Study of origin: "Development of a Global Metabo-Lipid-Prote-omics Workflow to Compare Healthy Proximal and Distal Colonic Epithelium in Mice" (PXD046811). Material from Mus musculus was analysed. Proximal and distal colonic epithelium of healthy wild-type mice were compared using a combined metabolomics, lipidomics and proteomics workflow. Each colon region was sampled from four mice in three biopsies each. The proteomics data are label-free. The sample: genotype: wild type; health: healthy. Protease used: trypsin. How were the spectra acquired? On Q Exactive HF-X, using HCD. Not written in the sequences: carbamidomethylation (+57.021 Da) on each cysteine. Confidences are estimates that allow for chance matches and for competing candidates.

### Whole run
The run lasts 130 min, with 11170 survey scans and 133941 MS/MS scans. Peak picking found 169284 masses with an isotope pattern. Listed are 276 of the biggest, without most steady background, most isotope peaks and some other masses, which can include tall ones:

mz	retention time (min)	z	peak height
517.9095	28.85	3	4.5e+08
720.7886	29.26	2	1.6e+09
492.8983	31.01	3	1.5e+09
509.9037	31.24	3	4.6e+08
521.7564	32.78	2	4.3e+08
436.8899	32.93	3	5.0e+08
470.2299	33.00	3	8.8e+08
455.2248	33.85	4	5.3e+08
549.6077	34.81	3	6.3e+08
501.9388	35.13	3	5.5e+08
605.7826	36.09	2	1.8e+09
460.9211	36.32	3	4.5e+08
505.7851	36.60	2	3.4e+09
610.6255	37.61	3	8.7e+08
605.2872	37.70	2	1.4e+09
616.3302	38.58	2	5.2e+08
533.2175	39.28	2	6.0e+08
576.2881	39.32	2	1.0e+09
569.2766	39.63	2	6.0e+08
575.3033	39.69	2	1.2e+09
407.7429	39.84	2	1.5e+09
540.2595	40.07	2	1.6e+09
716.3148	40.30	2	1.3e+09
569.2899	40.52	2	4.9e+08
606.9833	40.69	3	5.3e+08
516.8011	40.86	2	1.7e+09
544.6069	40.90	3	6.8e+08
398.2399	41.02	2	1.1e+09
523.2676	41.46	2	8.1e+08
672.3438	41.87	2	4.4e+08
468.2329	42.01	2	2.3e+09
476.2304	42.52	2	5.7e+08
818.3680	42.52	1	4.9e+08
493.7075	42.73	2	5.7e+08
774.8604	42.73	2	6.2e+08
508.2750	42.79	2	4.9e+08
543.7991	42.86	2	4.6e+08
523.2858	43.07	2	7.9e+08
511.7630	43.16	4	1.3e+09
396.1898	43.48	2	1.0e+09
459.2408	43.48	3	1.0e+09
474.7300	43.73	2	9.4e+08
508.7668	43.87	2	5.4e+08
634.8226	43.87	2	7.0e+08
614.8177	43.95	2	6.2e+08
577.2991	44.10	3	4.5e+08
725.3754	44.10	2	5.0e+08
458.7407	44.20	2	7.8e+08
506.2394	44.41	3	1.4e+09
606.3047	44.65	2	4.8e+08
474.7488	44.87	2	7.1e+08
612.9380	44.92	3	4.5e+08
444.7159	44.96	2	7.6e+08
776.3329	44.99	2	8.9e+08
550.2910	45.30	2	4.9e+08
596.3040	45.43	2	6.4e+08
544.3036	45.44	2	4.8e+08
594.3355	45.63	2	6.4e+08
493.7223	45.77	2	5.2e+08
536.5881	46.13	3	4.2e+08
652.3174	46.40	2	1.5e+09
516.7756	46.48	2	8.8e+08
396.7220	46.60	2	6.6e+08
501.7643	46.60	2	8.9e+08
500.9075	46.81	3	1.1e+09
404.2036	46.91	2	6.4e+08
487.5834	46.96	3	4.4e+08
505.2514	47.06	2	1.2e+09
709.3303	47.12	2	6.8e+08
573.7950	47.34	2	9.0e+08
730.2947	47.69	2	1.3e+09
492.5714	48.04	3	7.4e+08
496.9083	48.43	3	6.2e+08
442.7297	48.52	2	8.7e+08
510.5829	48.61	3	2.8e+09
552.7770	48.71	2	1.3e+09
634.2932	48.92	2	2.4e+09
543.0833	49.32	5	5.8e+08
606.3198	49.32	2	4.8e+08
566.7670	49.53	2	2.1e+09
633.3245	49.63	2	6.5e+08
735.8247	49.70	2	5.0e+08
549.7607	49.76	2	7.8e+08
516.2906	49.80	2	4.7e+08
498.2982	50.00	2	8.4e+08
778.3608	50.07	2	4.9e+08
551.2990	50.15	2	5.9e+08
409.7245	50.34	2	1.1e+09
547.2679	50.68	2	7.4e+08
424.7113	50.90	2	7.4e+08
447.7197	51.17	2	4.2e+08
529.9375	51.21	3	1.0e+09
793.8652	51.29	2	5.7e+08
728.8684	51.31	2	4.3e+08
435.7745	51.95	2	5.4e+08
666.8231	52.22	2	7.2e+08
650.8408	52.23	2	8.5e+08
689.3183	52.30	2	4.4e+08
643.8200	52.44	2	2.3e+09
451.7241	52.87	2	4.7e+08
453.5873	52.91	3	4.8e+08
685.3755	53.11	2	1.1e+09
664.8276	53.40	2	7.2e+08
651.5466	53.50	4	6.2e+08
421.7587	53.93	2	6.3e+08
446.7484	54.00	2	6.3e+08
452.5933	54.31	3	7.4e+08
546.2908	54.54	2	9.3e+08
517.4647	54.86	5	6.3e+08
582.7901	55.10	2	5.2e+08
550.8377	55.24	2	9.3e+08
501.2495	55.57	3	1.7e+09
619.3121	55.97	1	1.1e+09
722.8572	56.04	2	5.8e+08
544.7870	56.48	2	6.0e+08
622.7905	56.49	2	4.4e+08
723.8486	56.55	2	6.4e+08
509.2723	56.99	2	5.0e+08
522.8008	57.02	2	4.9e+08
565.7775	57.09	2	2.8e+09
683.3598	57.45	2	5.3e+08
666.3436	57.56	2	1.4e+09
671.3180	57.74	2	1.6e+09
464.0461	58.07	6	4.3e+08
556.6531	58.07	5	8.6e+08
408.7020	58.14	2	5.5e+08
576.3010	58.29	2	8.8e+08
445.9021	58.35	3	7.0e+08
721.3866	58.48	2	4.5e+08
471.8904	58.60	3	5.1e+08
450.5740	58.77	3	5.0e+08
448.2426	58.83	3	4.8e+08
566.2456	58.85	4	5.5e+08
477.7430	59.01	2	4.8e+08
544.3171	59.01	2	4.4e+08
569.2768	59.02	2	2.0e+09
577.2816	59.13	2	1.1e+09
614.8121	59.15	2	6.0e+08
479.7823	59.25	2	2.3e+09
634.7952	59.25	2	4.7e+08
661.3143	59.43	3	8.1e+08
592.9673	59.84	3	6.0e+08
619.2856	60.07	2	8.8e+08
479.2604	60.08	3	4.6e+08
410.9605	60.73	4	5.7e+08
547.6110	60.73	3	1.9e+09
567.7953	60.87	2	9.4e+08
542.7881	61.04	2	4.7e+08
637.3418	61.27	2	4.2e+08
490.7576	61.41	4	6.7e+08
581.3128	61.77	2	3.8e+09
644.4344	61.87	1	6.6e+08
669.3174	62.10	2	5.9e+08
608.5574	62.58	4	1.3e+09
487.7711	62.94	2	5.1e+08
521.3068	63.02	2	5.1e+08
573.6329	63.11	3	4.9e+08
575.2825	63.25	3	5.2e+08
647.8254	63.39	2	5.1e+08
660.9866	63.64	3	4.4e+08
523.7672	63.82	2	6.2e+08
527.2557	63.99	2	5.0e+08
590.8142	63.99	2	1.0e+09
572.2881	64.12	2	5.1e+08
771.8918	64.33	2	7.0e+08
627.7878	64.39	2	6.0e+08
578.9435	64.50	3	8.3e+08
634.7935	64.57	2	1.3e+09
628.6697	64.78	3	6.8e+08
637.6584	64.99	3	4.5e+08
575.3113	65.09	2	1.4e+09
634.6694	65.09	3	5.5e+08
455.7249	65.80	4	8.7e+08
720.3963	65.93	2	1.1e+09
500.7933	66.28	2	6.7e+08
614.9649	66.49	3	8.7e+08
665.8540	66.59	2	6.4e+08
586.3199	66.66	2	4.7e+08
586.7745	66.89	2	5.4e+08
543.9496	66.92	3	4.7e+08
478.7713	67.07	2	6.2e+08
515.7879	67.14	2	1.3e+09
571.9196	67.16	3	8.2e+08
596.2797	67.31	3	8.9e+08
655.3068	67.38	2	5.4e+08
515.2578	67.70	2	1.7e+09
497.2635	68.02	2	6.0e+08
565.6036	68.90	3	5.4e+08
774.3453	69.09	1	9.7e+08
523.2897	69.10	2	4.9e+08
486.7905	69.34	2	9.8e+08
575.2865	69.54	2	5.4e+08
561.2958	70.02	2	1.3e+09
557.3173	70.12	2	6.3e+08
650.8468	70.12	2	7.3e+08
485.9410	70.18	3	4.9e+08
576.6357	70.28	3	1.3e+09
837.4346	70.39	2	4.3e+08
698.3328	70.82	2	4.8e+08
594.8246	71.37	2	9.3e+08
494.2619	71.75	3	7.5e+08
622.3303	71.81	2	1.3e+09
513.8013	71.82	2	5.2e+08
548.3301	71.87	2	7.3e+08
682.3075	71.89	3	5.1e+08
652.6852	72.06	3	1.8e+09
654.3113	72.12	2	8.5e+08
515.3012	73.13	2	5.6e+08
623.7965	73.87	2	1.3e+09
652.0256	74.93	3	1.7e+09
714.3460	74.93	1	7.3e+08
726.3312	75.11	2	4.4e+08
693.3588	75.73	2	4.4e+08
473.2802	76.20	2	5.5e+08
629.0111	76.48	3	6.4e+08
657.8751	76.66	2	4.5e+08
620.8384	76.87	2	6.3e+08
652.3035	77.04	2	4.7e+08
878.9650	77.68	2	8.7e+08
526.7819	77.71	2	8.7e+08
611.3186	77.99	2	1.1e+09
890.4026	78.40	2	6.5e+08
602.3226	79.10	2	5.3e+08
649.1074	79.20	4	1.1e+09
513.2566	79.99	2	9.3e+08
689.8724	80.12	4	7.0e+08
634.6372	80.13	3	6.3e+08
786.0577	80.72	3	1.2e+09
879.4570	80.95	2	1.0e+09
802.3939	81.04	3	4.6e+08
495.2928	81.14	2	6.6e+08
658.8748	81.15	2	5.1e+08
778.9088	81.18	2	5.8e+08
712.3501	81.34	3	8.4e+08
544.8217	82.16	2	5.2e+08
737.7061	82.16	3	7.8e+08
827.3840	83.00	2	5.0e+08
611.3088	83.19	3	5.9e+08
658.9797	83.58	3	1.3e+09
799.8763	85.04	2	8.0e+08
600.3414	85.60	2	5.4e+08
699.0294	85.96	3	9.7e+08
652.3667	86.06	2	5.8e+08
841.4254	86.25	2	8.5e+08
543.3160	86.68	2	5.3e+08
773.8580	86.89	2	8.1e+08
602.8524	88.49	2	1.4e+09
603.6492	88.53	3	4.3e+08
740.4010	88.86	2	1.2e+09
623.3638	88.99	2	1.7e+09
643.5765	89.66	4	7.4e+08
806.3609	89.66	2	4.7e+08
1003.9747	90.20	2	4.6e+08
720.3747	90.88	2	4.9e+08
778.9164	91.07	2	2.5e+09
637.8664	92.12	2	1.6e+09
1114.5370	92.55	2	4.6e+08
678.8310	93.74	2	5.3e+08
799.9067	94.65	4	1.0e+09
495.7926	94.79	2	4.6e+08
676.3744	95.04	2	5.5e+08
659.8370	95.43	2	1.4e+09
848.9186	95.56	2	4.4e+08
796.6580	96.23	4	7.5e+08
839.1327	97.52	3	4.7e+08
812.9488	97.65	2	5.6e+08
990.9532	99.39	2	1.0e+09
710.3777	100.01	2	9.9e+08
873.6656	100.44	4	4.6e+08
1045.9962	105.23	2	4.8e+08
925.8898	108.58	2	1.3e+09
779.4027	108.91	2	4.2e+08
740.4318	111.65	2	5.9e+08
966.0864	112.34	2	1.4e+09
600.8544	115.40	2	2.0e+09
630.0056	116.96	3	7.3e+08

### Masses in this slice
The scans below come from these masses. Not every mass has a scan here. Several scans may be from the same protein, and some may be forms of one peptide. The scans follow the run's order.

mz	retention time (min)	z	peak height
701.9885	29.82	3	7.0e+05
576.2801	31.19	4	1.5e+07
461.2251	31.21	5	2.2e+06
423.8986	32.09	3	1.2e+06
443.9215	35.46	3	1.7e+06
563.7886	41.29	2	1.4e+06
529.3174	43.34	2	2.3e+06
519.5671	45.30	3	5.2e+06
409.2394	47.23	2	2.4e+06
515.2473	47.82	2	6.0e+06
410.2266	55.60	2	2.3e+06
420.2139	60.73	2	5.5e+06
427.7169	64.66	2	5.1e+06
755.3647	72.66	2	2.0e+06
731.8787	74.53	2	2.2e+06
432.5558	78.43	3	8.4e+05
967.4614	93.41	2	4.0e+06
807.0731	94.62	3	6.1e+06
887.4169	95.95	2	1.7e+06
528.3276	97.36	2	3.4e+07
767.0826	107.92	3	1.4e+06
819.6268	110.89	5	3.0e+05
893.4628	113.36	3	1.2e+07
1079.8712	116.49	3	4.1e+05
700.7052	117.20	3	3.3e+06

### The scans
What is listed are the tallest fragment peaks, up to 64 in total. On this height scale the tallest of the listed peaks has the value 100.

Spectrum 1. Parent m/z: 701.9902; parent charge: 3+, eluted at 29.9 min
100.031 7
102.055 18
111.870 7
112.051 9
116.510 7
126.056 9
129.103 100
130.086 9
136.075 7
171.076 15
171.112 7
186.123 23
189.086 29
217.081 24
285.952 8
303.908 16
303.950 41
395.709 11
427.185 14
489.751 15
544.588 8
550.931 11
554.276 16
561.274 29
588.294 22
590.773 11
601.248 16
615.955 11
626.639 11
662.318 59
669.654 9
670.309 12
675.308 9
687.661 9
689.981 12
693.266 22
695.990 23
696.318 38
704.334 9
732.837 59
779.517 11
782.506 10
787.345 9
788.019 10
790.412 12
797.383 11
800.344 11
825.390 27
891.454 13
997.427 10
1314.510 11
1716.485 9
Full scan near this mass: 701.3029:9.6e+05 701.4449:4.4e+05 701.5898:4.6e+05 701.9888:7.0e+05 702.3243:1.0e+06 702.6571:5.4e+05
Top hit: (-17.03)-QDDLGKGGNEESTKTGNAGSR
ID confidence: high, 90%
Not ruled out: none in contention
From: Superoxide dismutase [Cu-Zn] (Sod1, P08228)
Peak labels:
561.27: y6
662.32: y7
790.41: y8
395.71: y8 2+
891.45: y9
489.75: y10 2+
554.28: y11 2+
704.33: y14 2+
732.84: y15 2+
825.39: y17 2+
588.29: y18 3+
626.64: y19 3+
997.43: b10
695.99: prec-H2O 3+
696.32: prec-NH3 3+
102.06: immonium E

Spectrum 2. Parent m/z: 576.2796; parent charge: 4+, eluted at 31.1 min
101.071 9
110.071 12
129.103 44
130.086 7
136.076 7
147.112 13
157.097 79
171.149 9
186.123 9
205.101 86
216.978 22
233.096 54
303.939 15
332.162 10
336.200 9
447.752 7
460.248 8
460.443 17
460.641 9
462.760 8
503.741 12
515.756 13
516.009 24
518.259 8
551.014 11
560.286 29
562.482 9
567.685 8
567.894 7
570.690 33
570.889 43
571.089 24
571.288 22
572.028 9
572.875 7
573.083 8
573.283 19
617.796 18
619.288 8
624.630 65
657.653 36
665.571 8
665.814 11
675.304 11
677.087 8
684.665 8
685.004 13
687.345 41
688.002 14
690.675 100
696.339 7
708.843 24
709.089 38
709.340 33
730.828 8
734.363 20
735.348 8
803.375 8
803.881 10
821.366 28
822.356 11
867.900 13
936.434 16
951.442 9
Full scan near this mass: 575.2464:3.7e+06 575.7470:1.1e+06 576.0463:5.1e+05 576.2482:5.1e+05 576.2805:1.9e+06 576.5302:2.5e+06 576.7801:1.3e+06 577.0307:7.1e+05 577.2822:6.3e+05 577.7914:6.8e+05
Top hit: TMVVHEKQDDLGKGGNEESTK
ID confidence: very high, 99%
Not ruled out: none in contention
From: Superoxide dismutase [Cu-Zn] (Sod1, P08228)
Peak labels:
147.11: y1
821.37: y8
503.74: y10 2+
560.29: y11 2+
617.80: y12 2+
675.30: y13 2+
803.38: y15 2+
867.90: y16 2+
936.43: y17 2+
624.63: y17 3+
657.65: y18 3+
690.68: y19 3+
518.26: y19 4+
734.36: y20 3+
551.01: y20 4+
233.10: b2
332.16: b3
129.10: y1-H2O
130.09: y1-NH3
730.83: y14-NH3 2+
205.10: a2
572.03: prec-NH3 4+
186.12: int GK
336.20: int VVH
101.07: immonium Q
110.07: immonium H
803.88: y15 2+ M+1

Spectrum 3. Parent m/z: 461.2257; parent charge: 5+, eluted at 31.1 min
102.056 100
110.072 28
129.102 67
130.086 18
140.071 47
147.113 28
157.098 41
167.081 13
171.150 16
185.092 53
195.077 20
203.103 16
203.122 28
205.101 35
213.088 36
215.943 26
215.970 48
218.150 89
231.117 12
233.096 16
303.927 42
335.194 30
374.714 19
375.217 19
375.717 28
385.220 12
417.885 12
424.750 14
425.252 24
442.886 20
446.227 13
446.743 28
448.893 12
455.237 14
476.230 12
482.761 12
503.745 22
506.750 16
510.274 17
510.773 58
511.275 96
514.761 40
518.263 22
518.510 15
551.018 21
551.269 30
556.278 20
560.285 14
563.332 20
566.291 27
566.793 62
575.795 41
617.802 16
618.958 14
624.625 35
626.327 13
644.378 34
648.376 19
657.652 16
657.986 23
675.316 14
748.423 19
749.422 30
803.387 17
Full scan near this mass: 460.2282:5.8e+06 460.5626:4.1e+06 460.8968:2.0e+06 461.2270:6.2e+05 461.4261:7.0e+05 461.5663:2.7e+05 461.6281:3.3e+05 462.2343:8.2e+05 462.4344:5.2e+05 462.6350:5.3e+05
The same neutral mass as scan 2, in a different charge state and at about the same time. The peaks in common include that scan's y1, y10 2+, y11 2+, y12 2+, y13 2+, y15 2+, y17 3+ and y18 3+.
Top hit: TMVVHEKQDDLGKGGNEESTK
ID confidence: very high, 99%
Not ruled out: none in contention
From: Superoxide dismutase [Cu-Zn] (Sod1, P08228)
Peak labels:
147.11: y1
335.19: y3
503.75: y10 2+
560.29: y11 2+
617.80: y12 2+
675.32: y13 2+
803.39: y15 2+
624.63: y17 3+
657.65: y18 3+
233.10: b2
129.10: y1-H2O
130.09: y1-NH3
446.23: y4-H2O
205.10: a2
102.06: immonium E
110.07: immonium H
657.99: y18 3+ M+1

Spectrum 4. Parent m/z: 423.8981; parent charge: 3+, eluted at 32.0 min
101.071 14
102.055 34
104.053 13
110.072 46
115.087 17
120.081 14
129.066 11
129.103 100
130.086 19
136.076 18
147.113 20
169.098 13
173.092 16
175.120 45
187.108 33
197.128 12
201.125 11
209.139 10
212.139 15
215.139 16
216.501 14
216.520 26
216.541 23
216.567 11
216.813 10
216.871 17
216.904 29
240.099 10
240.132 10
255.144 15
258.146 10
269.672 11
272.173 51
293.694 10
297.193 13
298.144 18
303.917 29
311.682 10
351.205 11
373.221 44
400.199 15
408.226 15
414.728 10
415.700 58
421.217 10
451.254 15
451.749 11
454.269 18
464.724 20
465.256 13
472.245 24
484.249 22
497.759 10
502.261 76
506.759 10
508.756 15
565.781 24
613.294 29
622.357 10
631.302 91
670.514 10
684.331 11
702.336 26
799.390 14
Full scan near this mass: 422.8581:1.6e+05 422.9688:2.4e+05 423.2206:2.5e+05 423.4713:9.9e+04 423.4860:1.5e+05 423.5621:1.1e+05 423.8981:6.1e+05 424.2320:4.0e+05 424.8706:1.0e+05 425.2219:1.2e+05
Top hit: QKITPAEETPR
ID confidence: very high, 99%
Not ruled out: none in contention
From: Cholesin (Chlsn, Q9CXL3)
Peak labels:
175.12: y1
272.17: y2
373.22: y3
502.26: y4
631.30: y5
702.34: y6
799.39: y7
400.20: y7 2+
255.14: y2-NH3
484.25: y4-H2O
613.29: y5-H2O
684.33: y6-H2O
240.13: b2-NH3
120.08: b2-H2O 2+
454.27: b4-NH3
622.36: b6-NH3
311.68: b6-NH3 2+
101.07: a1
102.06: immonium E

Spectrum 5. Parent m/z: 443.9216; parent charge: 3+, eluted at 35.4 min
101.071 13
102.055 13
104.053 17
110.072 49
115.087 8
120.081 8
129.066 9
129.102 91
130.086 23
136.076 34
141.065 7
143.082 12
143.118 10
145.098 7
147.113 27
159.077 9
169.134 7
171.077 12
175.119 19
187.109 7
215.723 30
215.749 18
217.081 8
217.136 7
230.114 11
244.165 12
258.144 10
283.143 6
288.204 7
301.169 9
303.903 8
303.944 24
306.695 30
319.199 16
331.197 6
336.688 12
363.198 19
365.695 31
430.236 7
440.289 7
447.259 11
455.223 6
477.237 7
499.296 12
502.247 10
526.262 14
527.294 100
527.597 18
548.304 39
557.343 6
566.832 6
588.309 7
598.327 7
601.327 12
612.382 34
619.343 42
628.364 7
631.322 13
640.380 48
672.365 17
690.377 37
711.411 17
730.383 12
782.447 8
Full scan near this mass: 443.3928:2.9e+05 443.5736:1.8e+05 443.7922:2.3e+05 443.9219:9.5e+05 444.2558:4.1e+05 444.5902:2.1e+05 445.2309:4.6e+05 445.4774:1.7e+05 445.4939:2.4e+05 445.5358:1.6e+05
Top hit: LREAGIAATQTAK
ID confidence: very high, 99%
Not ruled out: none in contention
From: Cholesin (Chlsn, Q9CXL3)
Peak labels:
147.11: y1
319.20: y3
447.26: y4
548.30: y5
619.34: y6
690.38: y7
527.29: b5
640.38: b6
711.41: b7
782.45: b8
129.10: y1-H2O
130.09: y1-NH3
430.24: y4-NH3
601.33: y6-H2O
301.17: y6-H2O 2+
672.37: y7-H2O
336.69: y7-H2O 2+
499.30: a5
612.38: a6
101.07: immonium Q
102.06: immonium E

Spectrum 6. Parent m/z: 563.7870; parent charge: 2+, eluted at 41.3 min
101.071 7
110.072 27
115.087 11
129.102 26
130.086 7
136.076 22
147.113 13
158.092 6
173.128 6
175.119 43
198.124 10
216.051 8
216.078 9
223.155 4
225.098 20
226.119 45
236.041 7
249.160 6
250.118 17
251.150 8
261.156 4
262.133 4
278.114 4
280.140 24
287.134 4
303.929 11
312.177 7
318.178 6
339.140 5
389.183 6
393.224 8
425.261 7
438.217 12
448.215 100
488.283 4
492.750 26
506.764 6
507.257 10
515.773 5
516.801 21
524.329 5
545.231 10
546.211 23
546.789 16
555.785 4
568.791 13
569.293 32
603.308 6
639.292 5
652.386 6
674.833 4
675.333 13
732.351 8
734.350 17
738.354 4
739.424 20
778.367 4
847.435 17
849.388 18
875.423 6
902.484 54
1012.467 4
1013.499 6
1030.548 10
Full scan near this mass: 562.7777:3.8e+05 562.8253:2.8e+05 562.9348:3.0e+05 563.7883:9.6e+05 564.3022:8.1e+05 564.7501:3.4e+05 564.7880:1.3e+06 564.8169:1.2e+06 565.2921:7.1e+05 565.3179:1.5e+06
Top hit: AAHLMDVAGNK
ID confidence: very high, 99%
Not ruled out: none in contention
From: Acyl-CoA dehydrogenase family member 10 (Acad10, Q8K370)
Peak labels:
147.11: y1
261.16: y2
318.18: y3
488.28: y5
603.31: y6
734.35: y7
847.44: y8
492.75: y9 2+
280.14: b3
393.22: b4
639.29: b6
738.35: b7
129.10: y1-H2O
130.09: y1-NH3
262.13: b3-H2O
115.09: a2
110.07: immonium H

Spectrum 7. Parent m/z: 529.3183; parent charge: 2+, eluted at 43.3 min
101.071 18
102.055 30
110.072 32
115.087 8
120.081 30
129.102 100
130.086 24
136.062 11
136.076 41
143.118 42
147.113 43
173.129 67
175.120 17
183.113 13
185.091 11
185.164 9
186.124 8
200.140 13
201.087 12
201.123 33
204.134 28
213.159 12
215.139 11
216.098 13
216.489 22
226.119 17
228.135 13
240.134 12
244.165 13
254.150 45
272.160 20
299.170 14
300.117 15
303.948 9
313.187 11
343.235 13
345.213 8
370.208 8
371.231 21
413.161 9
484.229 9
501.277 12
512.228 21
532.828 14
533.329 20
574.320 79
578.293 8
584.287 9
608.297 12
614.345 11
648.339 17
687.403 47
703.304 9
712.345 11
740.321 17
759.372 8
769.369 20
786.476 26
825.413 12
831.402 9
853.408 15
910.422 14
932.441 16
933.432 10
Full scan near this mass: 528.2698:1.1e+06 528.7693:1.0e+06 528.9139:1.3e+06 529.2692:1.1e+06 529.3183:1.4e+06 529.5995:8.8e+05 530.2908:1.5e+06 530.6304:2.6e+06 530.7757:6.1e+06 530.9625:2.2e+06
Top hit: ASLVIPSKDK
ID confidence: high, 90%
Not ruled out: none in contention
From: Inter-alpha-trypsin inhibitor heavy chain H5 (Itih5, Q8BJD1)
Peak labels:
147.11: y1
574.32: y5
687.40: y6
786.48: y7
272.16: b3
371.23: b4
129.10: y1-H2O
130.09: y1-NH3
254.15: b3-H2O
244.17: a3
343.24: a4
313.19: int PSK

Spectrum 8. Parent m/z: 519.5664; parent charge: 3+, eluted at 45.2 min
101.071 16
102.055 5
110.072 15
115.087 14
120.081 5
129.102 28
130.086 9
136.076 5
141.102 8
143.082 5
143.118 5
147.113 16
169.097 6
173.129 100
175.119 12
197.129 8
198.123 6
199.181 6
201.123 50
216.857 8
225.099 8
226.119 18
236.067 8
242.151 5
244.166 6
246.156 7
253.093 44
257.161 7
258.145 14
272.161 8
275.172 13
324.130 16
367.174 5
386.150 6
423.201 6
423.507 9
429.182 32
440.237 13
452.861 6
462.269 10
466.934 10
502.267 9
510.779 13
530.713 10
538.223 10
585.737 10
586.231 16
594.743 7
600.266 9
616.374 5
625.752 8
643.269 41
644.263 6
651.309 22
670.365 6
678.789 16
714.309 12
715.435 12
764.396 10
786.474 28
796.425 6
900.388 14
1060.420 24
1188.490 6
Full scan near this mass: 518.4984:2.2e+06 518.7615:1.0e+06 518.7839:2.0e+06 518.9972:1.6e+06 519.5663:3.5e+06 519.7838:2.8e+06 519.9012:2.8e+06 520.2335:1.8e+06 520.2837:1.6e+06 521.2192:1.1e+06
Top hit: SIAPQCWNCGHAR
ID confidence: very high, 99%
Not ruled out: none in contention
From: Iron-sulfur cluster co-chaperone protein HscB (Hscb, Q8K3A0)
Peak labels:
175.12: y1
246.16: y2
440.24: y4
600.27: y5
714.31: y6
900.39: y7
1060.42: y8
530.71: y8 2+
594.74: y9 2+
643.27: y10 2+
429.18: y10 3+
678.79: y11 2+
452.86: y11 3+
201.12: b2
272.16: b3
586.23: y9-NH3 2+
173.13: a2
244.17: a3
141.10: int AP-CO
169.10: int AP
198.12: int PQ-CO
226.12: int PQ
386.15: int PQC
101.07: immonium Q
110.07: immonium H
Probably co-isolated: DHAVDLIQK (2+), giving y1 147.11, b2 253.09, y2 275.17, b3 324.13, b4 423.20, b5 538.22, b6 651.31, y6 715.44, b7 764.40, y7 786.47

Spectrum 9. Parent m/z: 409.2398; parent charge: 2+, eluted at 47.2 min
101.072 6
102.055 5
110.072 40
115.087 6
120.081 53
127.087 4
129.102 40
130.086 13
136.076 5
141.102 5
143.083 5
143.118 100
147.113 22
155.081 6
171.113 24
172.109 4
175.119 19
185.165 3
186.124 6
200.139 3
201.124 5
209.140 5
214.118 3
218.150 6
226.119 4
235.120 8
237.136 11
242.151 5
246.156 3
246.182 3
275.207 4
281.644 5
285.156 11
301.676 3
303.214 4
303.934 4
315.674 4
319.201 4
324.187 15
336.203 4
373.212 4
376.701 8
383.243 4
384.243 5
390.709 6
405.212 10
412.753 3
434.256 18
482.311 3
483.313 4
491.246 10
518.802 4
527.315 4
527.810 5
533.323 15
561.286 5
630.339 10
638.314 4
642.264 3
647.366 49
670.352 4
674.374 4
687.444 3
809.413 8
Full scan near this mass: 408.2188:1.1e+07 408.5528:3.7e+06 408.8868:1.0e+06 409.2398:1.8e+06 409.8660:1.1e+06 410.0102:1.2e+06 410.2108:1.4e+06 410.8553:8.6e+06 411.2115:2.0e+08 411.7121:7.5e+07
Top hit: IGNVMRK
ID confidence: high, 95%
Not ruled out: none in contention
From: Sperm motility kinase 2B (Smok2b, Q9QYZ3)
Peak labels:
147.11: y1
303.21: y2
434.26: y3
533.32: y4
647.37: y5
324.19: y5 2+
171.11: b2
285.16: b3
129.10: y1-H2O
130.09: y1-NH3
630.34: y5-NH3
315.67: y5-NH3 2+
143.12: a2
186.12: int NV-CO
214.12: int NV

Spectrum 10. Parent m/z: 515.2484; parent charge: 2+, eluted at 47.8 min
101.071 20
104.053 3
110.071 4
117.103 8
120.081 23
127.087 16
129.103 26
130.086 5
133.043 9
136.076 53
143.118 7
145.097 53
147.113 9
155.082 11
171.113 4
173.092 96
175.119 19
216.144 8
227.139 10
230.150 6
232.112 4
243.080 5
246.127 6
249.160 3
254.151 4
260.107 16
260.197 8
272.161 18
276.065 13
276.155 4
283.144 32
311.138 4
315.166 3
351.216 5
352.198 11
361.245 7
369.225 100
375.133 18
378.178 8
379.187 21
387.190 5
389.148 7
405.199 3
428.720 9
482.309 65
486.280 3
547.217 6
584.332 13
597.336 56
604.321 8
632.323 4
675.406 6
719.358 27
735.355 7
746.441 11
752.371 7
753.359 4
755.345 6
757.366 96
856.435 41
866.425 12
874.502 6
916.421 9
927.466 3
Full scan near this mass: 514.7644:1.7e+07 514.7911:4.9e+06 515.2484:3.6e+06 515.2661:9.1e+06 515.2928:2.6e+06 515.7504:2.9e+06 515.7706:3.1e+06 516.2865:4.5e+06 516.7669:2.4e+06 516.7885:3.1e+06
Top hit: YFSNIEEK
ID confidence: very high, 99%
Not ruled out: none in contention
From: Iron-sulfur cluster co-chaperone protein HscB (Hscb, Q8K3A0)
Peak labels:
147.11: y1
276.16: y2
405.20: y3
632.32: y5
719.36: y6
866.43: y7
311.14: b2
129.10: y1-H2O
130.09: y1-NH3
387.19: y3-H2O
283.14: a2
120.08: immonium F
136.08: immonium Y
Probably co-isolated: TAVCDIPPR (2+), giving b2 173.09, y1 175.12, b3 272.16, y3 369.23, y4 482.31, b5 547.22, y5 597.34, y6 757.37, y7 856.44, y8 927.47

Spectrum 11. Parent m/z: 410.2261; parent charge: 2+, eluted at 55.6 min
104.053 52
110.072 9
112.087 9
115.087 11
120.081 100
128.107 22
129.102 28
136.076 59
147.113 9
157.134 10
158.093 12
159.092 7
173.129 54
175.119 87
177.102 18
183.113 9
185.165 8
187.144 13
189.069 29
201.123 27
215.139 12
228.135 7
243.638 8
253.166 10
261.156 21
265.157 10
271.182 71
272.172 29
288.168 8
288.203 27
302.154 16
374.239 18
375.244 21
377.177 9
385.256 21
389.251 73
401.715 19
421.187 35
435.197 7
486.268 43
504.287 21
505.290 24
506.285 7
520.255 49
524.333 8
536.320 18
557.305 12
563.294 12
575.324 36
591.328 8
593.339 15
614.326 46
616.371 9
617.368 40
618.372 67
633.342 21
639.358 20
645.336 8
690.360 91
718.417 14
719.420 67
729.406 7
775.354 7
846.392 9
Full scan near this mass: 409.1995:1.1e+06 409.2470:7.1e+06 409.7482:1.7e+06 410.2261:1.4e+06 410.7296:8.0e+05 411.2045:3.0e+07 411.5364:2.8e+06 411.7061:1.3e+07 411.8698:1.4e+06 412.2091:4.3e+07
Top hit: no peptide assigned
Some peaks fit a peptide that may have been co-isolated: MGLVMDR (2+), giving y1 175.12, b2 189.07, b3 302.15, y3 421.19, y4 520.26, y5 633.34, y6 690.36

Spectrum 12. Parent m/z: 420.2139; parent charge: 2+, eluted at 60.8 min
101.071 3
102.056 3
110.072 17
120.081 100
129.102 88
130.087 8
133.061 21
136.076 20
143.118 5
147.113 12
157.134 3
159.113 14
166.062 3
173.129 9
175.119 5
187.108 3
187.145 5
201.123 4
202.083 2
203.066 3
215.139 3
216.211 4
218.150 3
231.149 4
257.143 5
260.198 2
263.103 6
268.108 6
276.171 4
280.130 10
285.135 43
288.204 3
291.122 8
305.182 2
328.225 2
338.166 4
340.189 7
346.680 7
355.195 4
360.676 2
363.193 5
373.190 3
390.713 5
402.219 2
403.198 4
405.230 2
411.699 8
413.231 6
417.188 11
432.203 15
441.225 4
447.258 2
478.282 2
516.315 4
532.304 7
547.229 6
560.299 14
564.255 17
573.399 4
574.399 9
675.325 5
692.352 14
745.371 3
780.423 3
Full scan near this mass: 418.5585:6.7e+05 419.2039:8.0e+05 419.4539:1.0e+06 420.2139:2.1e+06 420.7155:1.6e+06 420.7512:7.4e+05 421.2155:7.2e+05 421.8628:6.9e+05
Top hit: CGKAFTR
ID confidence: low, 45%
Not ruled out: FDTISEK [very low, 15%]
From: Zinc finger protein with KRAB and SCAN domains 1 (Zkscan1, Q8BGS3) (or a close relative), if the peptide is right
Peak labels under the best match:
175.12: y1
276.17: y2
417.19: b4
564.26: b5
405.23: y3-H2O
547.23: b5-NH3
411.70: prec-NH3 2+
120.08: immonium F

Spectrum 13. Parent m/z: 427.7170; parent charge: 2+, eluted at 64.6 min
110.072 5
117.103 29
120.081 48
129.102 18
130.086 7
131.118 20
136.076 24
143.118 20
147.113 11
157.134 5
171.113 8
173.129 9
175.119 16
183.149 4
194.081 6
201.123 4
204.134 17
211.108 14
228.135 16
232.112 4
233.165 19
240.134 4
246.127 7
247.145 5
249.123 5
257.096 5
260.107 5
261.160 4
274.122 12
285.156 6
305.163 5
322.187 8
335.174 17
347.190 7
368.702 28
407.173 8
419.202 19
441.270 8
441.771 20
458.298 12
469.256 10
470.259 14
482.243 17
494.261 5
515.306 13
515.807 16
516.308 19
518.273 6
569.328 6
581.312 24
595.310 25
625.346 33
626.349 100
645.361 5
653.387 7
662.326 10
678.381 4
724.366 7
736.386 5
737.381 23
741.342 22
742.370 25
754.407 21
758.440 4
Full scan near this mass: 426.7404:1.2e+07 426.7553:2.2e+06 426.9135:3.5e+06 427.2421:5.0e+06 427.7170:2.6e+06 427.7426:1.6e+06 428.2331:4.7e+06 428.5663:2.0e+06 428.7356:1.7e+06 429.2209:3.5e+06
Top hit: LCVFMGK
ID confidence: very high, 99%
Not ruled out: none in contention
From: Acyl-CoA dehydrogenase family member 10 (Acad10, Q8K370)
Peak labels:
147.11: y1
204.13: y2
335.17: y3
482.24: y4
581.31: y5
741.34: y6
274.12: b2
129.10: y1-H2O
130.09: y1-NH3
246.13: a2
419.20: prec-NH3 2+
407.17: int CVF
120.08: immonium F
Probably co-isolated: RFDVSGYPTLK (3+), giving y4 458.30, b4 518.27, b6 662.33, y6 678.38

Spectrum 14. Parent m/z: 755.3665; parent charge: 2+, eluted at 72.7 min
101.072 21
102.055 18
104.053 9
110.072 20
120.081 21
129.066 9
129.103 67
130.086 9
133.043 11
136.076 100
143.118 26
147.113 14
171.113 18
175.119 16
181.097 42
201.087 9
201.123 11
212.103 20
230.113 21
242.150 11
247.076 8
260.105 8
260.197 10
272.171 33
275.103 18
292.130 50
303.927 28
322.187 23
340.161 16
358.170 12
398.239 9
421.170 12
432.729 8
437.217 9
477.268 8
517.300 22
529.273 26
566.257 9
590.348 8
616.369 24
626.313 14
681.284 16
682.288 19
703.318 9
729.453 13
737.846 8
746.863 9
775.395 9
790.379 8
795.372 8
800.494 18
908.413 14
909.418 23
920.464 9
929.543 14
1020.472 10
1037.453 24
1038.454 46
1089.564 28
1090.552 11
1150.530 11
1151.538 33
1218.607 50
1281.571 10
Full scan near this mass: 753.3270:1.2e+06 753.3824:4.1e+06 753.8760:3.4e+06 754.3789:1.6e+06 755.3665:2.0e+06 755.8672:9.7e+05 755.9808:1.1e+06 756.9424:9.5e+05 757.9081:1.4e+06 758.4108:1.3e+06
Top hit: YQECEALVEQLK
ID confidence: very high, 99%
Not ruled out: none in contention
From: Isoform 2 of Inhibitor of nuclear factor kappa-B kinase-interacting protein (Ikbip, Q9DBZ1-2)
Peak labels:
147.11: y1
260.20: y2
517.30: y4
616.37: y5
729.45: y6
800.49: y7
1089.56: y9
1218.61: y10
292.13: b2
421.17: b3
129.10: y1-H2O
130.09: y1-NH3
275.10: b2-NH3
101.07: immonium Q
102.06: immonium E
133.04: immonium C(cam)
136.08: immonium Y

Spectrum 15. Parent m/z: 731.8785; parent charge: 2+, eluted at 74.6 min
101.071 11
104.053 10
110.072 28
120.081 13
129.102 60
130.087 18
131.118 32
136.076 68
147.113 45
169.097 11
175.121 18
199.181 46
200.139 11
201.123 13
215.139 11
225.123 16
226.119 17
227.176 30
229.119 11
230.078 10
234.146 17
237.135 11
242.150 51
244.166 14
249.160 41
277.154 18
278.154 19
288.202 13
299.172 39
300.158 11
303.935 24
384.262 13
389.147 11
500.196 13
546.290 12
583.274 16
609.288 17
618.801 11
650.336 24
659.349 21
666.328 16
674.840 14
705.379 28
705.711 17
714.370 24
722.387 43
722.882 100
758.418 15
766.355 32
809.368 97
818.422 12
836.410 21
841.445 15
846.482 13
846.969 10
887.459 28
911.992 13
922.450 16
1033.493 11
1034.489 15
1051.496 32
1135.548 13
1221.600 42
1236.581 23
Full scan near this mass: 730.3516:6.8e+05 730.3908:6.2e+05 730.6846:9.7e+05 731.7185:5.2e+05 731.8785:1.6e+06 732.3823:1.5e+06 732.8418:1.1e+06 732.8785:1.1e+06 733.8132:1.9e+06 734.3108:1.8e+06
Top hit: LQGIEIPEGTDYK
ID confidence: very high, 99%
Not ruled out: none in contention
From: Iron-sulfur cluster co-chaperone protein HscB (Hscb, Q8K3A0)
Peak labels:
147.11: y1
583.27: y5
809.37: y7
922.45: y8
1051.50: y9
1221.60: y11
242.15: b2
299.17: b3
129.10: y1-H2O
130.09: y1-NH3
1033.49: y9-H2O
666.33: y12-H2O 2+
225.12: b2-NH3
300.16: int GIE
500.20: int PEGTD
101.07: immonium Q
136.08: immonium Y

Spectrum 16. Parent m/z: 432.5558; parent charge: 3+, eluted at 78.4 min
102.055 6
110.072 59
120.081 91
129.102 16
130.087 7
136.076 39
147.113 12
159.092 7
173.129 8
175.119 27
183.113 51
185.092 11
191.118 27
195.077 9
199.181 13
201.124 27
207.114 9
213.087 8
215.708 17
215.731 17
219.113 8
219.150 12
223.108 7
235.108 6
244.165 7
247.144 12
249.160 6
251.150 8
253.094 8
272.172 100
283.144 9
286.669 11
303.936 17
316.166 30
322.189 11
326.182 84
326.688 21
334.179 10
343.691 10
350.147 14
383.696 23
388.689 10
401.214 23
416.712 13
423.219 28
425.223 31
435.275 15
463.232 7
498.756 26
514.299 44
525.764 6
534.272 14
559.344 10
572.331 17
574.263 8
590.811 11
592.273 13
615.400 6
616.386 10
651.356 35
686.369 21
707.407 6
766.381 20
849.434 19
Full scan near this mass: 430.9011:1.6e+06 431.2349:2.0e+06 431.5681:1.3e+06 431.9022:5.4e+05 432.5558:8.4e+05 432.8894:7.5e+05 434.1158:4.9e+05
Top hit: EVAFYNHLFR
ID confidence: very high, 99%
Not ruled out: none in contention
From: Cytoplasmic tRNA 2-thiolation protein 2 (Ctu2, Q3U308)
Peak labels:
175.12: y1
322.19: y2
435.28: y3
572.33: y4
286.67: y4 2+
686.37: y5
343.69: y5 2+
849.43: y6
425.22: y6 2+
498.76: y7 2+
534.27: y8 2+
416.71: y6-NH3 2+
525.76: y8-NH3 2+
592.27: b5-H2O
102.06: a1
201.12: a2
110.07: immonium H
120.08: immonium F
136.08: immonium Y

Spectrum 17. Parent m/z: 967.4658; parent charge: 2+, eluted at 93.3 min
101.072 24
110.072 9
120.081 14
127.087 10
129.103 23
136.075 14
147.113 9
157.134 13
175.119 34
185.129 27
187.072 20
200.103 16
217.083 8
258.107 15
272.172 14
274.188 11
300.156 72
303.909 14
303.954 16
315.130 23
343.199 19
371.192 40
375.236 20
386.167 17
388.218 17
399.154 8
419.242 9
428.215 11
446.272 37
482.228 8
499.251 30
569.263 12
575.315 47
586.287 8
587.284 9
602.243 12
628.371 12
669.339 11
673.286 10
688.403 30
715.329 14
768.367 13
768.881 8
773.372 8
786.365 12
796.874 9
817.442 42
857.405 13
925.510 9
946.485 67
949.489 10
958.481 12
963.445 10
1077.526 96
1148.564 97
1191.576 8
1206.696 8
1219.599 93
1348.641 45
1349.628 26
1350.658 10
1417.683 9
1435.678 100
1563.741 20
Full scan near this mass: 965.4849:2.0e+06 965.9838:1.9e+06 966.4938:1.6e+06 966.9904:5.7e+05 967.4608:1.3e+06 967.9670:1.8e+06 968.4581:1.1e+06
Top hit: LADAQSEAAMEEIEATVR
ID confidence: very high, 99%
Not ruled out: none in contention
From: Iron-sulfur cluster co-chaperone protein HscB (Hscb, Q8K3A0)
Peak labels:
175.12: y1
274.19: y2
375.24: y3
446.27: y4
575.32: y5
688.40: y6
817.44: y7
946.49: y8
1077.53: y9
1148.56: y10
1219.60: y11
1348.64: y12
1435.68: y13
1563.74: y14
185.13: b2
300.16: b3
371.19: b4
499.25: b5
586.29: b6
715.33: b7
786.37: b8
857.41: b9
773.37: y14-H2O 2+
482.23: b5-NH3
569.26: b6-NH3
157.13: a2
343.20: a4
187.07: int AD
200.10: int AQ
217.08: int SE
258.11: int ADA
315.13: int DAQ
386.17: int ADAQ
101.07: immonium Q

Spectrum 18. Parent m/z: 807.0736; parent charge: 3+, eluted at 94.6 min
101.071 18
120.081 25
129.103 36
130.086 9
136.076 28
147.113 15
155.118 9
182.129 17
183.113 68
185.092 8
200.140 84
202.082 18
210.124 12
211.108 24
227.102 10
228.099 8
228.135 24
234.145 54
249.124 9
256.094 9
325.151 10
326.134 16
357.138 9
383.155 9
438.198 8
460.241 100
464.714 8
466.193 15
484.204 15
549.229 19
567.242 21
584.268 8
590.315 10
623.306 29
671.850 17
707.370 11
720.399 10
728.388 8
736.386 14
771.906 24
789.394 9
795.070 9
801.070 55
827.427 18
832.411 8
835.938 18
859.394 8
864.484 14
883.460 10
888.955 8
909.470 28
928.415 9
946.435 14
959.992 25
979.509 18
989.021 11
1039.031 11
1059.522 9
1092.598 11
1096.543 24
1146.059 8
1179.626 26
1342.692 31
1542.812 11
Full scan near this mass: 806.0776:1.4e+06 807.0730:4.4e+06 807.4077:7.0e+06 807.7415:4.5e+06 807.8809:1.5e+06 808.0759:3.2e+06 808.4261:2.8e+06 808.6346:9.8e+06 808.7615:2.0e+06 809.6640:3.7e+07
Top hit: QVDGTTFQSIYSLDKLYPESK
ID confidence: very high, 99%
Not ruled out: none in contention
From: Large ribosomal subunit protein mL62 (Mrpl58, Q8R035)
Peak labels:
147.11: y1
234.15: y2
460.24: y4
623.31: y5
736.39: y6
864.48: y7
979.51: y8
1092.60: y9
1179.63: y10
590.32: y10 2+
1342.69: y11
671.85: y11 2+
728.39: y12 2+
1542.81: y13
771.91: y13 2+
835.94: y14 2+
909.47: y15 2+
959.99: y16 2+
1039.03: y18 2+
1096.54: y19 2+
228.14: b2
129.10: y1-H2O
130.09: y1-NH3
827.43: y14-NH3 2+
210.12: b2-H2O
211.11: b2-NH3
325.15: b3-H2O
326.13: b3-NH3
383.16: b4-NH3
484.20: b5-NH3
584.27: b6-H2O
859.39: b8-H2O
946.44: b9-H2O
101.07: a1
200.14: a2
801.07: prec-H2O 3+
227.10: int PE
249.12: int TF
120.08: immonium F
136.08: immonium Y

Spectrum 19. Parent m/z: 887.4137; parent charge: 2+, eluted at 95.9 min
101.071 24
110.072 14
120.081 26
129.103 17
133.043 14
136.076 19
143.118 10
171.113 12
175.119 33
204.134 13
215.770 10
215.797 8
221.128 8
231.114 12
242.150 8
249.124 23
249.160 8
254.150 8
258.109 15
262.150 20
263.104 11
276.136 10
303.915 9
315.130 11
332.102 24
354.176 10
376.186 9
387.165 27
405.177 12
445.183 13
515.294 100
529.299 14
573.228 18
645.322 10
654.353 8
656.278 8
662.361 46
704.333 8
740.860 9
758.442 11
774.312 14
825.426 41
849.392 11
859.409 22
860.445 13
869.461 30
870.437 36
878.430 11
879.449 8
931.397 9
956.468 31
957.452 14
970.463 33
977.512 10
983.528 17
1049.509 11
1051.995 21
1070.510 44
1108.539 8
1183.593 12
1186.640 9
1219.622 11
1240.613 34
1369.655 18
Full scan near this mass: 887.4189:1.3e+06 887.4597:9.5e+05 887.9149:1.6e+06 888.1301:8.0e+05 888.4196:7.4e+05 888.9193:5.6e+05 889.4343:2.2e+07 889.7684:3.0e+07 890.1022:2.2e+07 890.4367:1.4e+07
Top hit: EFQEGLNMYFPGVSR
ID confidence: very high, 99%
Not ruled out: none in contention
From: Cholinesterase (Bche, Q03311)
Peak labels:
175.12: y1
262.15: y2
515.29: y5
662.36: y6
825.43: y7
956.47: y8
1070.51: y9
1183.59: y10
1240.61: y11
1369.66: y12
405.18: b3
387.17: b3-H2O
573.23: b5-H2O
931.40: b8-H2O
249.12: a2
143.12: int GL-CO
171.11: int GL
254.15: int PGV
258.11: int QE
276.14: int FQ
315.13: int QEG
101.07: immonium Q
120.08: immonium F
136.08: immonium Y

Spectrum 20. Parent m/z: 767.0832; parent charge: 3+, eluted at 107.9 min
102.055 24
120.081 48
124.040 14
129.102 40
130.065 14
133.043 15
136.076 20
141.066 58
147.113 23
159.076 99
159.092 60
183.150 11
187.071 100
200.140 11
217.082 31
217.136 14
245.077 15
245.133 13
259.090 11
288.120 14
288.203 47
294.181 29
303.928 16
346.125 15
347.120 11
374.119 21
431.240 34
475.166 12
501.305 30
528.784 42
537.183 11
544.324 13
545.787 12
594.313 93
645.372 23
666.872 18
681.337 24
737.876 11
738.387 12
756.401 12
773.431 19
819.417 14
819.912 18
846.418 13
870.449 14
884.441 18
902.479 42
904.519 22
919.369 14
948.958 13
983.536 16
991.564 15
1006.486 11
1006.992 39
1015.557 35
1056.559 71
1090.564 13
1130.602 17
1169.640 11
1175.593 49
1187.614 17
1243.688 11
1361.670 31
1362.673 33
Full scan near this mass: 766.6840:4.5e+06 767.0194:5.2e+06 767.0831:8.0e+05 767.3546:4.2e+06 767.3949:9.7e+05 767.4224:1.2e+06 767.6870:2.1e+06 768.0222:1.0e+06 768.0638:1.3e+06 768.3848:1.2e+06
Top hit: AKAEGLWNLFLPLETDPEKK
ID confidence: high, 90%
Not ruled out: none in contention
From: Acyl-CoA dehydrogenase family member 10 (Acad10, Q8K370)
Peak labels:
147.11: y1
501.31: y4
846.42: y7
1056.56: y9
528.78: y9 2+
1169.64: y10
200.14: b2
756.40: b7
870.45: b8
983.54: b9
1130.60: b10
1243.69: b11
129.10: y1-H2O
346.13: int ETD
102.06: immonium E
120.08: immonium F
159.09: immonium W
Probably co-isolated: GETDEEYLWCIEQTLHFK (3+), giving b2 187.07, b3 288.12, y2 294.18, y3 431.24, y4 544.32, y5 645.37, y6 773.43, y7 902.48, y8 1015.56, y9 1175.59, y10 1361.67

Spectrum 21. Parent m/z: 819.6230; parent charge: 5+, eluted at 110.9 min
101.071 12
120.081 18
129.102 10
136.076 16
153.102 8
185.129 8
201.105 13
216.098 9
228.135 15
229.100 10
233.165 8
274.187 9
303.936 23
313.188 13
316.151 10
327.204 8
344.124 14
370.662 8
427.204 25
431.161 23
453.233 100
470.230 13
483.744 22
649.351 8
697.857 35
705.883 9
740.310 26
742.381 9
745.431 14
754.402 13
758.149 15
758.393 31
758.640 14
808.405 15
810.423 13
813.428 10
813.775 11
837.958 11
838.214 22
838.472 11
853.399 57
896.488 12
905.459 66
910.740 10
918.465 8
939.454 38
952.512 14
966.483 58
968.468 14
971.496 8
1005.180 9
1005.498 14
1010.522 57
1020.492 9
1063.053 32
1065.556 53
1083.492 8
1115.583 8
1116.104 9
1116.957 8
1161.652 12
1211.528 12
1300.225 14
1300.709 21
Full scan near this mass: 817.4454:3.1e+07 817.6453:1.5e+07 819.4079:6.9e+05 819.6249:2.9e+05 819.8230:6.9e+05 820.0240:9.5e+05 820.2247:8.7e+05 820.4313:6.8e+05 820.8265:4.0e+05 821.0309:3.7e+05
Top hit: HQQQSMLLVPMDSPGITVIRPLSVFGLEDPPGGHGEVR
ID confidence: high, 90%
Not ruled out: none in contention
From: Acyl-CoA dehydrogenase family member 10 (Acad10, Q8K370)
Peak labels:
274.19: y2
808.41: y8
905.46: y9
453.23: y9 2+
1020.49: y10
1116.10: y21 2+
1010.52: y29 3+
740.31: b6
370.66: b6 2+
853.40: b7
427.20: b7 2+
966.48: b8
483.74: b8 2+
1065.56: b9
201.11: int PM-CO
216.10: int QS
229.10: int PM
431.16: int PMDS
101.07: immonium Q
120.08: immonium F

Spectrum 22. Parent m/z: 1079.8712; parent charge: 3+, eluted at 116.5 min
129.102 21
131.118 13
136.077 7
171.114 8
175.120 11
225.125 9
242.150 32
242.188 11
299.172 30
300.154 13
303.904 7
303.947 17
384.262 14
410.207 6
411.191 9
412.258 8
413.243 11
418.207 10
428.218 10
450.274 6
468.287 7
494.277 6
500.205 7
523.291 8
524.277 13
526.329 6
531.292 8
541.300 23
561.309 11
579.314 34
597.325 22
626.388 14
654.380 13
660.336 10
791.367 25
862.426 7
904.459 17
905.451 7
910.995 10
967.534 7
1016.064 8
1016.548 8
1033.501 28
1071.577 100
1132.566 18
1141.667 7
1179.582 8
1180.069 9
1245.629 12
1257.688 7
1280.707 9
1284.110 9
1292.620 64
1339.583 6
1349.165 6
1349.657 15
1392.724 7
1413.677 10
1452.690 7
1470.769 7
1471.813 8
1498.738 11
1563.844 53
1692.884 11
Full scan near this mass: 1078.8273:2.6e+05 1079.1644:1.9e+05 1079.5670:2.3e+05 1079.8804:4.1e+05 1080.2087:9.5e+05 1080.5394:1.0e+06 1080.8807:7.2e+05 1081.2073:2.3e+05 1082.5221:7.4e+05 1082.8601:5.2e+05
Top hit: LQGIEIPEGTDYKADSQFLVEIMEINER
ID confidence: very high, 99%
Not ruled out: none in contention
From: Iron-sulfur cluster co-chaperone protein HscB (Hscb, Q8K3A0)
Peak labels:
175.12: y1
418.21: y3
531.29: y4
660.34: y5
791.37: y6
904.46: y7
1033.50: y8
1132.57: y9
1392.72: y11
1179.58: y20 2+
1292.62: y22 2+
1349.17: y23 2+
1413.68: y24 2+
1498.74: y26 2+
242.15: b2
299.17: b3
412.26: b4
541.30: b5
654.38: b6
1284.11: y22-NH3 2+
225.13: b2-NH3
523.29: b5-H2O
524.28: b5-NH3
384.26: a4
626.39: a6
171.11: int GI
300.15: int GIE
413.24: int GIEI
428.22: int QGIE
136.08: immonium Y
1349.66: y23 2+ M+1

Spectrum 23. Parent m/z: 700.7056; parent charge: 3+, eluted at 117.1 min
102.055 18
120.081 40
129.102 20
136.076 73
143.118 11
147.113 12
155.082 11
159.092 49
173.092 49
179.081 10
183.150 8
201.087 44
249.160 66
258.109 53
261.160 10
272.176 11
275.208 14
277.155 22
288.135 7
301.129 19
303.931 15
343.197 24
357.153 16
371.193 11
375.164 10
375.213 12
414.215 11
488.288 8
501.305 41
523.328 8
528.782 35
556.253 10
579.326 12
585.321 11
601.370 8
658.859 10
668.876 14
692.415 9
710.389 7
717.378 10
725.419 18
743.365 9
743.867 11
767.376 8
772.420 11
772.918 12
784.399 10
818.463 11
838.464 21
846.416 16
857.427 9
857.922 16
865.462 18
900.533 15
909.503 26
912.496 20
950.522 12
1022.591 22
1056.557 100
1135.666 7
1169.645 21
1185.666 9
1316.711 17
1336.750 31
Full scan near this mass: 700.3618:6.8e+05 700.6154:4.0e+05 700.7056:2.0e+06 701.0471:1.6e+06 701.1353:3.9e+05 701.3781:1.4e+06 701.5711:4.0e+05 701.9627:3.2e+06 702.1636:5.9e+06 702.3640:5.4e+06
Compared with scan 20, the neutral mass is about 199.13 Da lighter. The peaks in common include that scan's y1, y4, y7, y9, y9 2+ and y10. Moved by the same mass: scan 20's b9 to 784.40 (b7 here).
Top hit: AEGLWNLFLPLETDPEKK
ID confidence: very high, 99%
Not ruled out: none in contention
From: Acyl-CoA dehydrogenase family member 10 (Acad10, Q8K370)
Peak labels:
147.11: y1
275.21: y2
501.31: y4
717.38: y6
846.42: y7
1056.56: y9
528.78: y9 2+
1169.65: y10
585.32: y10 2+
1316.71: y11
658.86: y11 2+
772.42: y13 2+
865.46: y14 2+
950.52: y16 2+
201.09: b2
258.11: b3
371.19: b4
784.40: b7
129.10: y1-H2O
767.38: b7-NH3
173.09: a2
343.20: a4
261.16: int LF
301.13: int WN
414.22: int LWN
488.29: int NLFL
102.06: immonium E
120.08: immonium F
159.09: immonium W
772.92: y13 2+ M+1
Probably co-isolated: LYSTWIGGSILASLDTFKK (3+), giving b2 277.16, y4 523.33, y7 838.46, y8 909.50, y9 1022.59, y10 1135.67, y13 1336.75

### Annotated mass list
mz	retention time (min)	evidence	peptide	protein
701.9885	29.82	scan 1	(-17.03)-QDDLGKGGNEESTKTGNAGSR	Sod1
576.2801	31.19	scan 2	TMVVHEKQDDLGKGGNEESTK	Sod1
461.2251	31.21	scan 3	TMVVHEKQDDLGKGGNEESTK	Sod1
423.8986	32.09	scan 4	QKITPAEETPR	Chlsn
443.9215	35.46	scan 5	LREAGIAATQTAK	Chlsn
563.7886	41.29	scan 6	AAHLMDVAGNK	Acad10
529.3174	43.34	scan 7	ASLVIPSKDK	Itih5
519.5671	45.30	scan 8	SIAPQCWNCGHAR	Hscb
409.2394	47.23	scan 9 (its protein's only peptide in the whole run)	IGNVMRK	Smok2b (rests on one peptide)
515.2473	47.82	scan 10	YFSNIEEK	Hscb
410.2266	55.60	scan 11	unlabelled	-
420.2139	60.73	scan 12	CGKAFTR (only a guess)	Zkscan1 (or a close relative), if the peptide is right
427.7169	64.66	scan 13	LCVFMGK	Acad10
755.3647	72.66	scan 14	YQECEALVEQLK	Ikbip
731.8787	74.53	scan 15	LQGIEIPEGTDYK	Hscb
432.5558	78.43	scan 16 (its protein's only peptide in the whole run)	EVAFYNHLFR	Ctu2 (rests on one peptide)
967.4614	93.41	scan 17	LADAQSEAAMEEIEATVR	Hscb
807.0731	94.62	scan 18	QVDGTTFQSIYSLDKLYPESK	Mrpl58
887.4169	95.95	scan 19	EFQEGLNMYFPGVSR	Bche
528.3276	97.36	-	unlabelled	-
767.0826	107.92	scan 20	AKAEGLWNLFLPLETDPEKK	Acad10
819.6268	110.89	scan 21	HQQQSMLLVPMDSPGITVIRPLSVFGLEDPPGGHGEVR	Acad10
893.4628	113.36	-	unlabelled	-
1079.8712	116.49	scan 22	LQGIEIPEGTDYKADSQFLVEIMEINER	Hscb
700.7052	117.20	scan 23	AEGLWNLFLPLETDPEKK	Acad10

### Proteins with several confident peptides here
- Scans 1, 2 and 3: 2 peptides of Superoxide dismutase [Cu-Zn] (Sod1, P08228). These scans cover residues 117-144 of its 154 residues.
- Scans 4 and 5: 2 peptides of Cholesin (Chlsn, Q9CXL3). These scans cover residues 19-29 and 75-87 of its 195 residues.
- Scans 6, 13, 20, 21 and 23: 5 peptides of Acyl-CoA dehydrogenase family member 10 (Acad10, Q8K370). These scans cover residues 708-727, 837-843, 851-888 and 977-987 of its 1069 residues.
- Scans 8, 10, 15, 17 and 22: 5 peptides of Iron-sulfur cluster co-chaperone protein HscB (Hscb, Q8K3A0). These scans cover residues 35-47, 143-188 and 219-226 of its 234 residues.